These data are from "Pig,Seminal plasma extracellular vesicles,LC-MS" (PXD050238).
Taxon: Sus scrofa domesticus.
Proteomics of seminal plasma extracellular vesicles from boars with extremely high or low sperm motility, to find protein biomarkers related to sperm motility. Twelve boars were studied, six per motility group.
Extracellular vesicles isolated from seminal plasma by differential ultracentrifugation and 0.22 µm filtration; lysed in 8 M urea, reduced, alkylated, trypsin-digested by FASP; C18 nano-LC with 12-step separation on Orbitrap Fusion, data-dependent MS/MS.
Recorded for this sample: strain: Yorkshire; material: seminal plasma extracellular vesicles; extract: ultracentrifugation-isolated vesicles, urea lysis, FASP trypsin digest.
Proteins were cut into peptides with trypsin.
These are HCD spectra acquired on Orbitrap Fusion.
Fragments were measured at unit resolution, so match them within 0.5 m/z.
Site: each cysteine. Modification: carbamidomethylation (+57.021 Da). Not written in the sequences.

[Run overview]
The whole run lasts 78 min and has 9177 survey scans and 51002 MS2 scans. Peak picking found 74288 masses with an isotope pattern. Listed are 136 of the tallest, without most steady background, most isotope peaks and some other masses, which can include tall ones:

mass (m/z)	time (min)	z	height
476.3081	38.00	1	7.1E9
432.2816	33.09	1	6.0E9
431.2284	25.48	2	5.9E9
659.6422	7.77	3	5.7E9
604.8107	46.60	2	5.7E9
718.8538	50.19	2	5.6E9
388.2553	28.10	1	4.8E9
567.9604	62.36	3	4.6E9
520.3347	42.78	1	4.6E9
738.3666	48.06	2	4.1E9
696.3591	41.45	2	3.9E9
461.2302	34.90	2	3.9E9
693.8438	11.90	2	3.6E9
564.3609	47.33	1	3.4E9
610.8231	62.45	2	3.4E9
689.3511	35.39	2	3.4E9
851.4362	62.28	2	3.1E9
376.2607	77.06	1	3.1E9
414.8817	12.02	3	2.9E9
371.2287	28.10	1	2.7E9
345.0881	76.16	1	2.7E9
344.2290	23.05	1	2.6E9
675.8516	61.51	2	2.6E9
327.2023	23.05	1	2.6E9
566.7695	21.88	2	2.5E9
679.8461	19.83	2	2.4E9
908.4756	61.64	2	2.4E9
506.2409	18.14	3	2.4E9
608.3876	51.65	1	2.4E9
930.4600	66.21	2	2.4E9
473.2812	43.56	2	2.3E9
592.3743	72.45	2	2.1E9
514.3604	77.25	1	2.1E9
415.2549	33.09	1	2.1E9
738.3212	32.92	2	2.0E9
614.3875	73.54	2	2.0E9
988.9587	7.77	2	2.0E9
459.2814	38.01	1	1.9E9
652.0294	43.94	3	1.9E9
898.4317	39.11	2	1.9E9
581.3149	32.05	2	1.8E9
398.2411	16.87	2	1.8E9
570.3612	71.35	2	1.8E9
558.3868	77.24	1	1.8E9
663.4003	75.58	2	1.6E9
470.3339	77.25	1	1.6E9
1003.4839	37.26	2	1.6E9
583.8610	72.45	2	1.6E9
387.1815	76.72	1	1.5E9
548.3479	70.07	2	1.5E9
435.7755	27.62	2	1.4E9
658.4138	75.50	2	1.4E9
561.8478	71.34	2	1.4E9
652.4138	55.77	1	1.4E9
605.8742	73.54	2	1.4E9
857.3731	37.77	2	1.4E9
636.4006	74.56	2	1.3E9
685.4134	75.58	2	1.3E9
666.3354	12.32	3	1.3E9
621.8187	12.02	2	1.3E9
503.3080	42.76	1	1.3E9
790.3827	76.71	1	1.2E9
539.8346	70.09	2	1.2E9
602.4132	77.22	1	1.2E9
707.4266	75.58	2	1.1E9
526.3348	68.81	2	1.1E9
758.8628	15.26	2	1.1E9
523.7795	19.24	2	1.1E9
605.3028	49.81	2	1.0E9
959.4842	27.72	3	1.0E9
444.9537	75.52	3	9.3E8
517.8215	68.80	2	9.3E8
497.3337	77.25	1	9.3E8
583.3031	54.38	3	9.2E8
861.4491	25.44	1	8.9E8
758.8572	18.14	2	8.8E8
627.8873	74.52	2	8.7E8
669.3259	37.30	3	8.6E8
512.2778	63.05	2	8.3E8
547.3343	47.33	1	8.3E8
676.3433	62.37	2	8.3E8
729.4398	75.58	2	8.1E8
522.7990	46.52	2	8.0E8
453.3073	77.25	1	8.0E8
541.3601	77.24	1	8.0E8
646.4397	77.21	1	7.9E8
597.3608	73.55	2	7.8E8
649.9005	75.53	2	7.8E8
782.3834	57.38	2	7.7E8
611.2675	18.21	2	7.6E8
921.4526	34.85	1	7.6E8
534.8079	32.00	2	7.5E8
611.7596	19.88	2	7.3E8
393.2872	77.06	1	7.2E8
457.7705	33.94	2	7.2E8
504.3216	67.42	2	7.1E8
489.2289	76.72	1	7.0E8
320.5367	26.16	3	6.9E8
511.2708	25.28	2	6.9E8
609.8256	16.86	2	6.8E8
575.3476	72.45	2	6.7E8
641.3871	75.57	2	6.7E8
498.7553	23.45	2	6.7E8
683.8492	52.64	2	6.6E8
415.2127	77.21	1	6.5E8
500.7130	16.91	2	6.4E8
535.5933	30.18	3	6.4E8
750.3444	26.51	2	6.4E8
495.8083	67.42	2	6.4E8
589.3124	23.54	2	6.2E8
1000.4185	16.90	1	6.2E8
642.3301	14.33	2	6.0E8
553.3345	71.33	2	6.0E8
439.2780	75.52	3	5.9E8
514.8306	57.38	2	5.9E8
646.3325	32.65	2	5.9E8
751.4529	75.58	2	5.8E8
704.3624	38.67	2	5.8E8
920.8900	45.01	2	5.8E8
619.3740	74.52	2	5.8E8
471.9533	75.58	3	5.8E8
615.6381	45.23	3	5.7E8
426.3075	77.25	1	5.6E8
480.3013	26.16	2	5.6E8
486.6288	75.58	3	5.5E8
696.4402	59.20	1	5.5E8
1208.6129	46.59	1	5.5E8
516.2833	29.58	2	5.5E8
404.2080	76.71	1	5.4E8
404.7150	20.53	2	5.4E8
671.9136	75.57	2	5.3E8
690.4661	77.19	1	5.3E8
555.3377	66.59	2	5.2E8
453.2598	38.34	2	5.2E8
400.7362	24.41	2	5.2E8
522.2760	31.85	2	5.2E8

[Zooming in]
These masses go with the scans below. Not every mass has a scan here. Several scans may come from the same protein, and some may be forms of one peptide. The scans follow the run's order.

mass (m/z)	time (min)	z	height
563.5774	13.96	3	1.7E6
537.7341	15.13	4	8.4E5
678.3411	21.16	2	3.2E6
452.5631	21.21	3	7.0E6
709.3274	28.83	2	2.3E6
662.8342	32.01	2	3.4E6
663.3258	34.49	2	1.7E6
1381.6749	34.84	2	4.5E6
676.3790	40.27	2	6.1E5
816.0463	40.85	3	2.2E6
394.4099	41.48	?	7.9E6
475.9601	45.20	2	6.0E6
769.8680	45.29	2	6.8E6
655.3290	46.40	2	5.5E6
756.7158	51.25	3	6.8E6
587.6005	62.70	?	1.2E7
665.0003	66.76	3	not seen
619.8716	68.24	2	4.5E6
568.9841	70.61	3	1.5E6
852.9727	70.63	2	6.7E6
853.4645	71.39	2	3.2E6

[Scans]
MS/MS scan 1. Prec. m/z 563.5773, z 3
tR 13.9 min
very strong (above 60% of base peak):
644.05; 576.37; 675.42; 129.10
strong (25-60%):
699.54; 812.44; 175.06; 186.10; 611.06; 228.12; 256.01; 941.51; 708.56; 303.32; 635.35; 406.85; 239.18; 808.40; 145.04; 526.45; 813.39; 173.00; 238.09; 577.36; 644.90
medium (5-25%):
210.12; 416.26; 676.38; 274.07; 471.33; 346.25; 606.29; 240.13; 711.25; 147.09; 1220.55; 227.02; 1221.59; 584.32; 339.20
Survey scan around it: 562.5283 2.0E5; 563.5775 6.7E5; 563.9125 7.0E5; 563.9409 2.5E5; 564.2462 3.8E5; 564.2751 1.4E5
Peptide: DGTECGQEHVCIQR
Estimated probability: 99%
From: ADAM metallopeptidase domain 29 (A0A8D1WMX3)
Assignments: a2 at 145.04, b2 at 173.00, y1 at 175.06, b3 at 274.07, y2 at 303.32, y6++ at 406.85, y3 at 416.26, y7++ at 471.33, y8-H2O++ at 526.45, y4 at 576.37, y4 iso1 at 577.36, y10++ at 644.05, y5 at 675.42, y5 iso1 at 676.38, y11-H2O++ at 699.54, y11++ at 708.56, y6 at 812.44, y6 iso1 at 813.39, y7 at 941.51

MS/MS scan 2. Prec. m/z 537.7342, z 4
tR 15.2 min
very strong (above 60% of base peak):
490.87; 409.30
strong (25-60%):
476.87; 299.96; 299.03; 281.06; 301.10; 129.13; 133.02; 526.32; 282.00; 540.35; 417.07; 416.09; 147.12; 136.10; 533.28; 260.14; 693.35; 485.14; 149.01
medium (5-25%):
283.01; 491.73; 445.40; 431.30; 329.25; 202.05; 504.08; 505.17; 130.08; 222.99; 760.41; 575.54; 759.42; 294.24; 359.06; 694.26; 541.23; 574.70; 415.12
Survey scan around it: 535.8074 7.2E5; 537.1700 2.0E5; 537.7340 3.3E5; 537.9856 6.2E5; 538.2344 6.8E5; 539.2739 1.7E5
Peptide: HRHPECYVCTDCGTN[Deamidated]LK
Estimated probability: 95%
From: PDZ and LIM domain 1 (PDLIM1, A0A8D1IC98)
Assignments: y1-H2O at 129.13, imm. Y at 136.10, y1 at 147.12, y2 at 260.14, b2 at 294.24, b5++ at 329.25, b6++ at 409.30, b3 at 431.30, b7++ at 490.87, y5 at 533.28, b8++ at 540.35, y6 at 693.35, y6 iso1 at 694.26

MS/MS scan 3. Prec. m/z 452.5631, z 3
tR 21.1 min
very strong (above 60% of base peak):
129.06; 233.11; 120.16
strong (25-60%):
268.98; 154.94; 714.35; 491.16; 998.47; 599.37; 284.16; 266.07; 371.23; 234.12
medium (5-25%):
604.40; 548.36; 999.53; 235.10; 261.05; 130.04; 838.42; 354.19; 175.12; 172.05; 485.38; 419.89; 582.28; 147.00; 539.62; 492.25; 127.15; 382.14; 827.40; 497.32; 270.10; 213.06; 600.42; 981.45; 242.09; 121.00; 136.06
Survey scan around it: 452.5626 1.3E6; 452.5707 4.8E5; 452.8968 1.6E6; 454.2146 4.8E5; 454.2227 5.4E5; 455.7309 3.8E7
Peptide: IFPGNLDNNSHK
Estimated probability: 99%
From: Lactadherin (MFGE8, P79385)
Assignments: imm. F at 120.16, y1-H2O at 129.06, y1 at 147.00, a2 at 233.11, b2 at 261.05, y2 at 284.16, y3-NH3 at 354.19, y3 at 371.23, y4 at 485.38, y10++ at 548.36, y5-NH3 at 582.28, y5 at 599.37, y5 iso1 at 600.42, y6 at 714.35, y7 at 827.40, y9-NH3 at 981.45, y9 at 998.47, y9 iso1 at 999.53

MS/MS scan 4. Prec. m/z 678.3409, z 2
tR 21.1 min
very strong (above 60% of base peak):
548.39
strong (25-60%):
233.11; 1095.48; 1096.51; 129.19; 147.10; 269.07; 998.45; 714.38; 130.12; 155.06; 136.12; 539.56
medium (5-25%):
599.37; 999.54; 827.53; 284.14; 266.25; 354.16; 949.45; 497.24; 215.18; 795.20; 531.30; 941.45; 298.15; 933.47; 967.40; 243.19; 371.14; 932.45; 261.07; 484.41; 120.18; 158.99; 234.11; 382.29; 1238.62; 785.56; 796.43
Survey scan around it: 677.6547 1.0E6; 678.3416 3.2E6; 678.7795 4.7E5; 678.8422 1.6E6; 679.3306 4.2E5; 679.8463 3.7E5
Same neutral mass as scan 3, at another charge and at about the same time. Shared peaks include that scan's y1, y2, y3, y5, y6, y7, y9 and y10++.
Peptide: IFPGNLDNNSHK
Estimated probability: 99%
From: Lactadherin (MFGE8, P79385)
Assignments: imm. F at 120.18, y1-H2O at 129.19, y1 at 147.10, a2 at 233.11, b2-H2O at 243.19, b2 at 261.07, y2-H2O at 266.25, y2 at 284.14, y3-NH3 at 354.16, y3 at 371.14, y10++ at 548.39, y5 at 599.37, y6 at 714.38, y7 at 827.53, y8 at 941.45, b9-H2O at 967.40, y9 at 998.45, y9 iso1 at 999.54, y10 at 1095.48

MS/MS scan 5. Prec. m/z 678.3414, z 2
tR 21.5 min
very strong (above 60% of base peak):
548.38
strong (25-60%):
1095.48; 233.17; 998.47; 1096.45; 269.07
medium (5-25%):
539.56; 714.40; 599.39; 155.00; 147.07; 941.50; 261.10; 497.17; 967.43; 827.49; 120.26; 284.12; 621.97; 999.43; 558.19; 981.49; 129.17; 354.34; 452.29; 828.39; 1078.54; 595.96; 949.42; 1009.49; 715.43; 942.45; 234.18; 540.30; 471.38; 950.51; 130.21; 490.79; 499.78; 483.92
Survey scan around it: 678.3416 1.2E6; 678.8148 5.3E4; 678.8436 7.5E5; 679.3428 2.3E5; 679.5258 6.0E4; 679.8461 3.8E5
The same neutral mass as scan 3, in a different charge state and at about the same time. Recurring here: that scan's b2, y1, y2, y5, y6, y7, y9 and y10++.
Peptide: IFPGNLDNNSHK
Estimated probability: 99%
From: Lactadherin (MFGE8, P79385)
Assignments: imm. F at 120.26, y1-H2O at 129.17, y1 at 147.07, a2 at 233.17, b2 at 261.10, y2 at 284.12, y8++ at 471.38, y9-H2O++ at 490.79, y9++ at 499.78, y10++ at 548.38, y5 at 599.39, y11++ at 621.97, y6 at 714.40, y6 iso1 at 715.43, y7 at 827.49, y7 iso1 at 828.39, y8 at 941.50, y8 iso1 at 942.45, b9-H2O at 967.43, y9-NH3 at 981.49, y9 at 998.47, y9 iso1 at 999.43, y10-NH3 at 1078.54, y10 at 1095.48, y10 iso1 at 1096.45

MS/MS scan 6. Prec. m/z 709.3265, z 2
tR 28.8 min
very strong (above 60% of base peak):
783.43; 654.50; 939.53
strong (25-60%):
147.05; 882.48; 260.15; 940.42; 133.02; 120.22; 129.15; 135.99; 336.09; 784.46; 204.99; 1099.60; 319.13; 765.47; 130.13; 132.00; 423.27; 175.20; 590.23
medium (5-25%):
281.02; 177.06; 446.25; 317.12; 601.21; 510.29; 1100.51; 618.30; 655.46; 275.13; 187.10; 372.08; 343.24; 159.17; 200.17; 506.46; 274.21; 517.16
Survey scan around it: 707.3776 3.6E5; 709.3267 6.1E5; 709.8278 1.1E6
Peptide: FGNCGVEGSSYLK
Estimated probability: 99%
From: ADAM metallopeptidase domain 29 (A0A8D1WMX3)
Assignments: y1-H2O at 129.15, imm. Y at 135.99, y1 at 147.05, a2 at 177.06, b2-H2O at 187.10, b2 at 204.99, y2 at 260.15, b3 at 319.13, y3 at 423.27, y4 at 510.29, b6-NH3 at 618.30, y6 at 654.50, y6 iso1 at 655.46, y7 at 783.43, y7 iso1 at 784.46, y8 at 882.48, y9 at 939.53, y9 iso1 at 940.42, y10 at 1099.60, y10 iso1 at 1100.51

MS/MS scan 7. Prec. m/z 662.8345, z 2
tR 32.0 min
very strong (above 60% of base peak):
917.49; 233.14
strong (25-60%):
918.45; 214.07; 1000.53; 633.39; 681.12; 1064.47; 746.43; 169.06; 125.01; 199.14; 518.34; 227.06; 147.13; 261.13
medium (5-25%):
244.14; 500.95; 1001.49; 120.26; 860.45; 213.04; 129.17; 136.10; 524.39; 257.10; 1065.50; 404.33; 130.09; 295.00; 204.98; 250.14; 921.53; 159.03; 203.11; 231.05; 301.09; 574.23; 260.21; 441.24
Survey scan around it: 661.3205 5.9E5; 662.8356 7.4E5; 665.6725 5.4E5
Peptide: IFM[Oxidation]GNLDNSGLK
Estimated probability: 99%
From: Lactadherin (MFGE8, P79385)
Assignments: y1-H2O at 129.17, y1 at 147.13, a2 at 233.14, b2-NH3 at 244.14, y2 at 260.21, b2 at 261.13, y4 at 404.33, y5 at 518.34, y6 at 633.39, y7 at 746.43, y8 at 860.45, y9 at 917.49, y9 iso1 at 918.45, b8 at 921.53, y10 at 1064.47, b10 at 1065.50

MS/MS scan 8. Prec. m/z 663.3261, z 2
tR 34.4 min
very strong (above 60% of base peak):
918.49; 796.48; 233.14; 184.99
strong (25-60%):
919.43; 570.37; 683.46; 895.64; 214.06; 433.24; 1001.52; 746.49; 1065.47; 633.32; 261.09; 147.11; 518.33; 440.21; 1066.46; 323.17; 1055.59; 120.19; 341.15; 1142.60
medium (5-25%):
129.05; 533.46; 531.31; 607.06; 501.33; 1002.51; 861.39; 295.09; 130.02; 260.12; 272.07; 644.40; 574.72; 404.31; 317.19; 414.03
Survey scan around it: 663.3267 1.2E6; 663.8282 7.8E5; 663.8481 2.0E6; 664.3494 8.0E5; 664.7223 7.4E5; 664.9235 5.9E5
Compared with scan 7, this peptide measures about 0.98 Da heavier. Shared peaks include scan 7's b2, y1, y2, y4, y5, y6 and y7.
Peptide: IFM[Oxidation]GN[Deamidated]LDNSGLK
Estimated probability: 98%
From: Lactadherin (MFGE8, P79385)
Assignments: imm. F at 120.19, y1-H2O at 129.05, y1 at 147.11, a2 at 233.14, y2 at 260.12, b2 at 261.09, y3 at 317.19, y4 at 404.31, y5-NH3 at 501.33, y5 at 518.33, y10++ at 533.46, y11++ at 607.06, y6 at 633.32, y7 at 746.49, y8 at 861.39, y9 at 918.49, y9 iso1 at 919.43, y10 at 1065.47

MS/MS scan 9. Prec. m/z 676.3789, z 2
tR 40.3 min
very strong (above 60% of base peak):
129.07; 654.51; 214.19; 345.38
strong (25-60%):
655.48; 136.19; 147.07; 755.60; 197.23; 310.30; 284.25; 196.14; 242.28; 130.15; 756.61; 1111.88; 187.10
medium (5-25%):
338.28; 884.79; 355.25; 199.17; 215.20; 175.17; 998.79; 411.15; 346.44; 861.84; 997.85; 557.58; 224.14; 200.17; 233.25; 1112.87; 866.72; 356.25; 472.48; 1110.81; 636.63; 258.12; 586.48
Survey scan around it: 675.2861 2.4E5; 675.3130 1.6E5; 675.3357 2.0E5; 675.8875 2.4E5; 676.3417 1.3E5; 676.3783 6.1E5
Peptide: QILLETPPDPTK
Estimated probability: 99%
From: Receptor-type tyrosine-protein phosphatase C (PTPRC, A0A0B8RZ84)
Assignments: y1 at 147.07, a2 at 214.19, b2-H2O at 224.14, b2 at 242.28, b3-NH3 at 338.28, y3 at 345.38, b3 at 355.25, y5 at 557.58, y6 at 654.51, y6 iso1 at 655.48, y7 at 755.60, y8 at 884.79, y9 at 997.85, y10 at 1110.81

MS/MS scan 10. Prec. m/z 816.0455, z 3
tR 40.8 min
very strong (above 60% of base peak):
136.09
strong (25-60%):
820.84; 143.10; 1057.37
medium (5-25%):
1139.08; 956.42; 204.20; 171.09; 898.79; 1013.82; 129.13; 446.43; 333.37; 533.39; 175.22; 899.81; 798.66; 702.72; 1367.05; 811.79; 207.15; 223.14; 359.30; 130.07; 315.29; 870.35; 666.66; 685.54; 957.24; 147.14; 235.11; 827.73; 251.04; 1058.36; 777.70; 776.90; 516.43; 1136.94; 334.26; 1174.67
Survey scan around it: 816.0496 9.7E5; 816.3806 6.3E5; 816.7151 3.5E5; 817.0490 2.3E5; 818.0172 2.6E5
Peptide: VAYSDDGVSWTEYRDQGALEGK
Estimated probability: 99%
From: Lactadherin (MFGE8, P79385)
Assignments: y1-H2O at 129.13, imm. Y at 136.09, a2 at 143.10, y1 at 147.14, b2 at 171.09, y2 at 204.20, y3-H2O at 315.29, y3 at 333.37, y4 at 446.43, y7-NH3 at 685.54, y7 at 702.72, y13++ at 776.90, y14-H2O++ at 811.79, y14++ at 820.84, y15++ at 870.35, y16++ at 898.79, y17++ or b17-H2O++ at 956.42, y18++ at 1013.82, y19++ at 1057.37, y10 at 1136.94, y12 at 1367.05

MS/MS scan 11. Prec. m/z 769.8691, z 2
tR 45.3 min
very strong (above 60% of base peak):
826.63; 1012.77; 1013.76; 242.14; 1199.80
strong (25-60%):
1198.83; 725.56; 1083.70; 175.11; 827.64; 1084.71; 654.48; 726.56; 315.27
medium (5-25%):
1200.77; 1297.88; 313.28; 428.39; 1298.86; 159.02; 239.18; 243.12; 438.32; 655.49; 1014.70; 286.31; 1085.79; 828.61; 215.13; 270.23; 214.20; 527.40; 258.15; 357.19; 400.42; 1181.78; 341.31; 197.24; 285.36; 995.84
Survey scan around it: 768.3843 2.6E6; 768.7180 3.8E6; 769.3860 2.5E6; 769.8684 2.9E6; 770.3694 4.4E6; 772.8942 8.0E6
Peptide: AGIVN[Deamidated]AWTASNYDR
Estimated probability: 90%
From: Lactadherin (MFGE8, P79385)
Assignments: y1 at 175.11, a3 at 214.20, b3 at 242.14, a4 at 313.28, b4 at 341.31, a5 at 428.39, b5-H2O at 438.32, b6 at 527.40, y5 at 654.48, y5 iso1 at 655.49, y6 at 725.56, y6 iso1 at 726.56, y7 at 826.63, y7 iso1 at 827.64, y8 at 1012.77, y9 at 1083.70, y9 iso1 at 1084.71, y10-NH3 at 1181.78, y10 at 1198.83, y11 at 1297.88, y11 iso1 at 1298.86

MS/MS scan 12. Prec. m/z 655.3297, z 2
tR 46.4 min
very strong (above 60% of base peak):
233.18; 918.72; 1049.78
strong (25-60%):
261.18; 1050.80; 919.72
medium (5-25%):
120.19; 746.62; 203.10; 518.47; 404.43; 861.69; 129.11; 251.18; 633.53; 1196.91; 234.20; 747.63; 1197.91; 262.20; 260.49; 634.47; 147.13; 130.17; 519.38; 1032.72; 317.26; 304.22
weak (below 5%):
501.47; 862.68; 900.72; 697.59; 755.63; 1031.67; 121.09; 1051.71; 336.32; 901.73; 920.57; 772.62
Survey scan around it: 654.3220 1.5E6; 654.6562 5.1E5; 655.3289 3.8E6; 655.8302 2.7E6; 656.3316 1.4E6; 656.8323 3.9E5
Against scan 8, the neutral mass is about 15.99 Da lighter. The peaks in common include scan 8's y1, y2, y4, y5, y6, y7, y8 and y9. Shifted by that mass: that scan's y10 to 1049.78.
Peptide: IFMGN[Deamidated]LDNSGLK
Estimated probability: 75%
Alternatives: IFMGNLDN[Deamidated]SGLK, 20%
From: Lactadherin (MFGE8, P79385)
Assignments (top candidate): imm. F at 120.19, y1 at 147.13, a2 at 233.18, y2 at 260.49, b2 at 261.18, y4 at 404.43, y5-NH3 at 501.47, y5 at 518.47, y5 iso1 at 519.38, y6 at 633.53, y7 at 746.62, y7 iso1 at 747.63, y8 at 861.69, y8 iso1 at 862.68, y9-H2O at 900.72, y9 at 918.72, y9 iso1 at 919.72, y10-H2O at 1031.67, y10 at 1049.78, y10 iso1 at 1050.80, y11 at 1196.91, y11 iso1 at 1197.91

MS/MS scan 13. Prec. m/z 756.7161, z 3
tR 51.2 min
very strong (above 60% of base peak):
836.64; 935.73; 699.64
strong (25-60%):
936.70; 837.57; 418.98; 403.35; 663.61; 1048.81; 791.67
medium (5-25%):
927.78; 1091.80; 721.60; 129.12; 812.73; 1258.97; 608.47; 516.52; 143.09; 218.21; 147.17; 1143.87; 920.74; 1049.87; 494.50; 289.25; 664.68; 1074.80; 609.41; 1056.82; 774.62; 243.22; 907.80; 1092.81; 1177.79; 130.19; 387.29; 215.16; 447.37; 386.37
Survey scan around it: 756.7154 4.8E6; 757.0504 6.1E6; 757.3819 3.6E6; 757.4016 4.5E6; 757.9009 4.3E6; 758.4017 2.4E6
Peptide: QVGFCAQWSLDNLFLKEGR
Estimated probability: 60%
Alternatives: anything else, 40%
From: Ring finger and SPRY domain containing 1 (RSPRY1, A0A8D1DDM3), if the peptide is right
Assignments: b6 at 663.61, b6 iso1 at 664.68, b7-NH3 at 774.62, b7 at 791.67, y9-NH3 at 1074.80, y9 at 1091.80, y9 iso1 at 1092.81, b10 at 1177.79

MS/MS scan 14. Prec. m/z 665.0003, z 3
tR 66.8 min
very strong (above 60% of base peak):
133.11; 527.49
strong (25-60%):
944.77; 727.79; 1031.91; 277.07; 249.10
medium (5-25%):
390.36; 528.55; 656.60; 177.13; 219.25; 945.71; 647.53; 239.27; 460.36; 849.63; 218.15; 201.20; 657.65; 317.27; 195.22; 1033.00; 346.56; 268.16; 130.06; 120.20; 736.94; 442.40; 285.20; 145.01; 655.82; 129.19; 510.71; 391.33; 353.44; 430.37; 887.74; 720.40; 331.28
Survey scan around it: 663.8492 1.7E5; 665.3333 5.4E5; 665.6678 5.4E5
Peptide: FELLGCELSGCAEPLGLK
Estimated probability: 99%
From: Lactadherin (MFGE8, P79385)
Assignments: imm. F at 120.20, y1-H2O at 129.19, b2 at 277.07, y3 at 317.27, b3 at 390.36, y4 at 430.37, y5 at 527.49, y5 iso1 at 528.55, y6 at 656.60, b6 at 720.40, y7 at 727.79, b7 at 849.63, y8 at 887.74, y9 at 944.77, y9 iso1 at 945.71, y10 at 1031.91, y10 iso1 at 1033.00

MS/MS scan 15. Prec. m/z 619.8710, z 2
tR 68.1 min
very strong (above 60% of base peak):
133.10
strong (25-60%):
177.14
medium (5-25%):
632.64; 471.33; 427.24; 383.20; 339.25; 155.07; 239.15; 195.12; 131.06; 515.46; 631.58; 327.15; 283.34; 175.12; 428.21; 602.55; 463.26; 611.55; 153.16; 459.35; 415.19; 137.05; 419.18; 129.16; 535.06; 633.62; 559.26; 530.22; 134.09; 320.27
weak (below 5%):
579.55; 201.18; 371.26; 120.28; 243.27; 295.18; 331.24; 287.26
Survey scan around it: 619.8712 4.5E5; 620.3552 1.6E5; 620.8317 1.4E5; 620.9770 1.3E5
Peptide: none found

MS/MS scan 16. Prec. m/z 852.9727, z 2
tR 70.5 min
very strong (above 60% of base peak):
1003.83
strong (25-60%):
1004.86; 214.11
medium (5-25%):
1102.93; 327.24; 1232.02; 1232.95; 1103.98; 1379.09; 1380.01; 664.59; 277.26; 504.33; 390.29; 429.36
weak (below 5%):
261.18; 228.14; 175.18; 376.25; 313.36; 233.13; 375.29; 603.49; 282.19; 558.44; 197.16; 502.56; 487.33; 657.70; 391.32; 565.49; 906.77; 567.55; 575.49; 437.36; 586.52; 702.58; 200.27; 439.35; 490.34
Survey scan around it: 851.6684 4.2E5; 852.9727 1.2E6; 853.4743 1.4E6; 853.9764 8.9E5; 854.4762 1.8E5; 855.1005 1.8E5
Peptide: VNLFEVPLEVQYVR
Estimated probability: 99%
From: Lactadherin (MFGE8, P79385)
Assignments: y1 at 175.18, b2-NH3 at 197.16, b2 at 214.11, b3 at 327.24, y3 at 437.36, y8++ at 502.56, y4 at 565.49, a5 at 575.49, b5-NH3 at 586.52, b5 at 603.49, y5 at 664.59, b6 at 702.58, y7 at 906.77, y8 at 1003.83, y8 iso1 at 1004.86, y9 at 1102.93, y9 iso1 at 1103.98, y10 at 1232.02, y10 iso1 at 1232.95, y11 at 1379.09, y11 iso1 at 1380.01

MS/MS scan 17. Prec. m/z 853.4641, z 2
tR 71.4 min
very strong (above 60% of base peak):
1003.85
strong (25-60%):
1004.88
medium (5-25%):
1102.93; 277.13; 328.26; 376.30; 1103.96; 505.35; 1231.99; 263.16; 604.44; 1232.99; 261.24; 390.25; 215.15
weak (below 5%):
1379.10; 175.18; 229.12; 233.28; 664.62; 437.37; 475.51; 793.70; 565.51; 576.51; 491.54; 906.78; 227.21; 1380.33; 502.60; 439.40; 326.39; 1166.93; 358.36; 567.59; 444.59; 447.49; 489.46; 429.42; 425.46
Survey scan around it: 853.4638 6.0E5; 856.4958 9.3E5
Against scan 16, the neutral mass is about 0.98 Da heavier. Recurring here: scan 16's y4, y5, y7, y8, y8++, y9, y10 and y11.
Peptide: VN[Deamidated]LFEVPLEVQYVR
Estimated probability: 98%
From: Lactadherin (MFGE8, P79385)
Assignments: y1 at 175.18, b2 at 215.15, b3 at 328.26, y3 at 437.37, a4 at 447.49, b4 at 475.51, y8++ at 502.60, y4 at 565.51, a5 at 576.51, b5 at 604.44, y5 at 664.62, y6 at 793.70, y7 at 906.78, y8 at 1003.85, y8 iso1 at 1004.88, y9 at 1102.93, y9 iso1 at 1103.96, y10 at 1231.99, y10 iso1 at 1232.99, y11 at 1379.10

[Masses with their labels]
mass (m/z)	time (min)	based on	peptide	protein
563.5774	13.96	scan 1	DGTECGQEHVCIQR	ADAM metallopeptidase domain 29 (A0A8D1WMX3)
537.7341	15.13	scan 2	HRHPECYVCTDCGTN[Deamidated]LK	PDLIM1
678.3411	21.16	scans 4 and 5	IFPGNLDNNSHK	MFGE8
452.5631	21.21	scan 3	IFPGNLDNNSHK	MFGE8
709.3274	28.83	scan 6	FGNCGVEGSSYLK	ADAM metallopeptidase domain 29 (A0A8D1WMX3)
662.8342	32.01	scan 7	IFM[Oxidation]GNLDNSGLK	MFGE8
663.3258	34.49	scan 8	IFM[Oxidation]GN[Deamidated]LDNSGLK	MFGE8
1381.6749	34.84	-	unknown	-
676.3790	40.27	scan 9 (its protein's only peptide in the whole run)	QILLETPPDPTK	PTPRC (rests on one peptide)
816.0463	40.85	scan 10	VAYSDDGVSWTEYRDQGALEGK	MFGE8
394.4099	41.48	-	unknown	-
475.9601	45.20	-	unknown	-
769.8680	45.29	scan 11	AGIVN[Deamidated]AWTASNYDR	MFGE8
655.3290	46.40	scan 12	IFMGN[Deamidated]LDNSGLK (site uncertain)	MFGE8
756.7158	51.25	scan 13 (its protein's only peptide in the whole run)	QVGFCAQWSLDNLFLKEGR (uncertain)	RSPRY1, if the peptide is right (rests on one peptide)
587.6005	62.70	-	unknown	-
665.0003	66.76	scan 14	FELLGCELSGCAEPLGLK	MFGE8
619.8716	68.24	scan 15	unknown	-
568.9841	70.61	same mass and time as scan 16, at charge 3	VNLFEVPLEVQYVR	MFGE8
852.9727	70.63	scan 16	VNLFEVPLEVQYVR	MFGE8
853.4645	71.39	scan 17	VN[Deamidated]LFEVPLEVQYVR	MFGE8

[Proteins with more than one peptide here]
- Scans 1 and 6: 2 peptides of ADAM metallopeptidase domain 29 (A0A8D1WMX3). These scans cover residues 542-554 and 611-624 of its 747 residues.
- Scans 3, 4, 5, 7, 8, 10, 11, 12, 14, 16 and 17: 6 peptides of Lactadherin (MFGE8, P79385). These scans cover residues 132-145, 203-228, 242-259 and 343-376 of its 409 residues.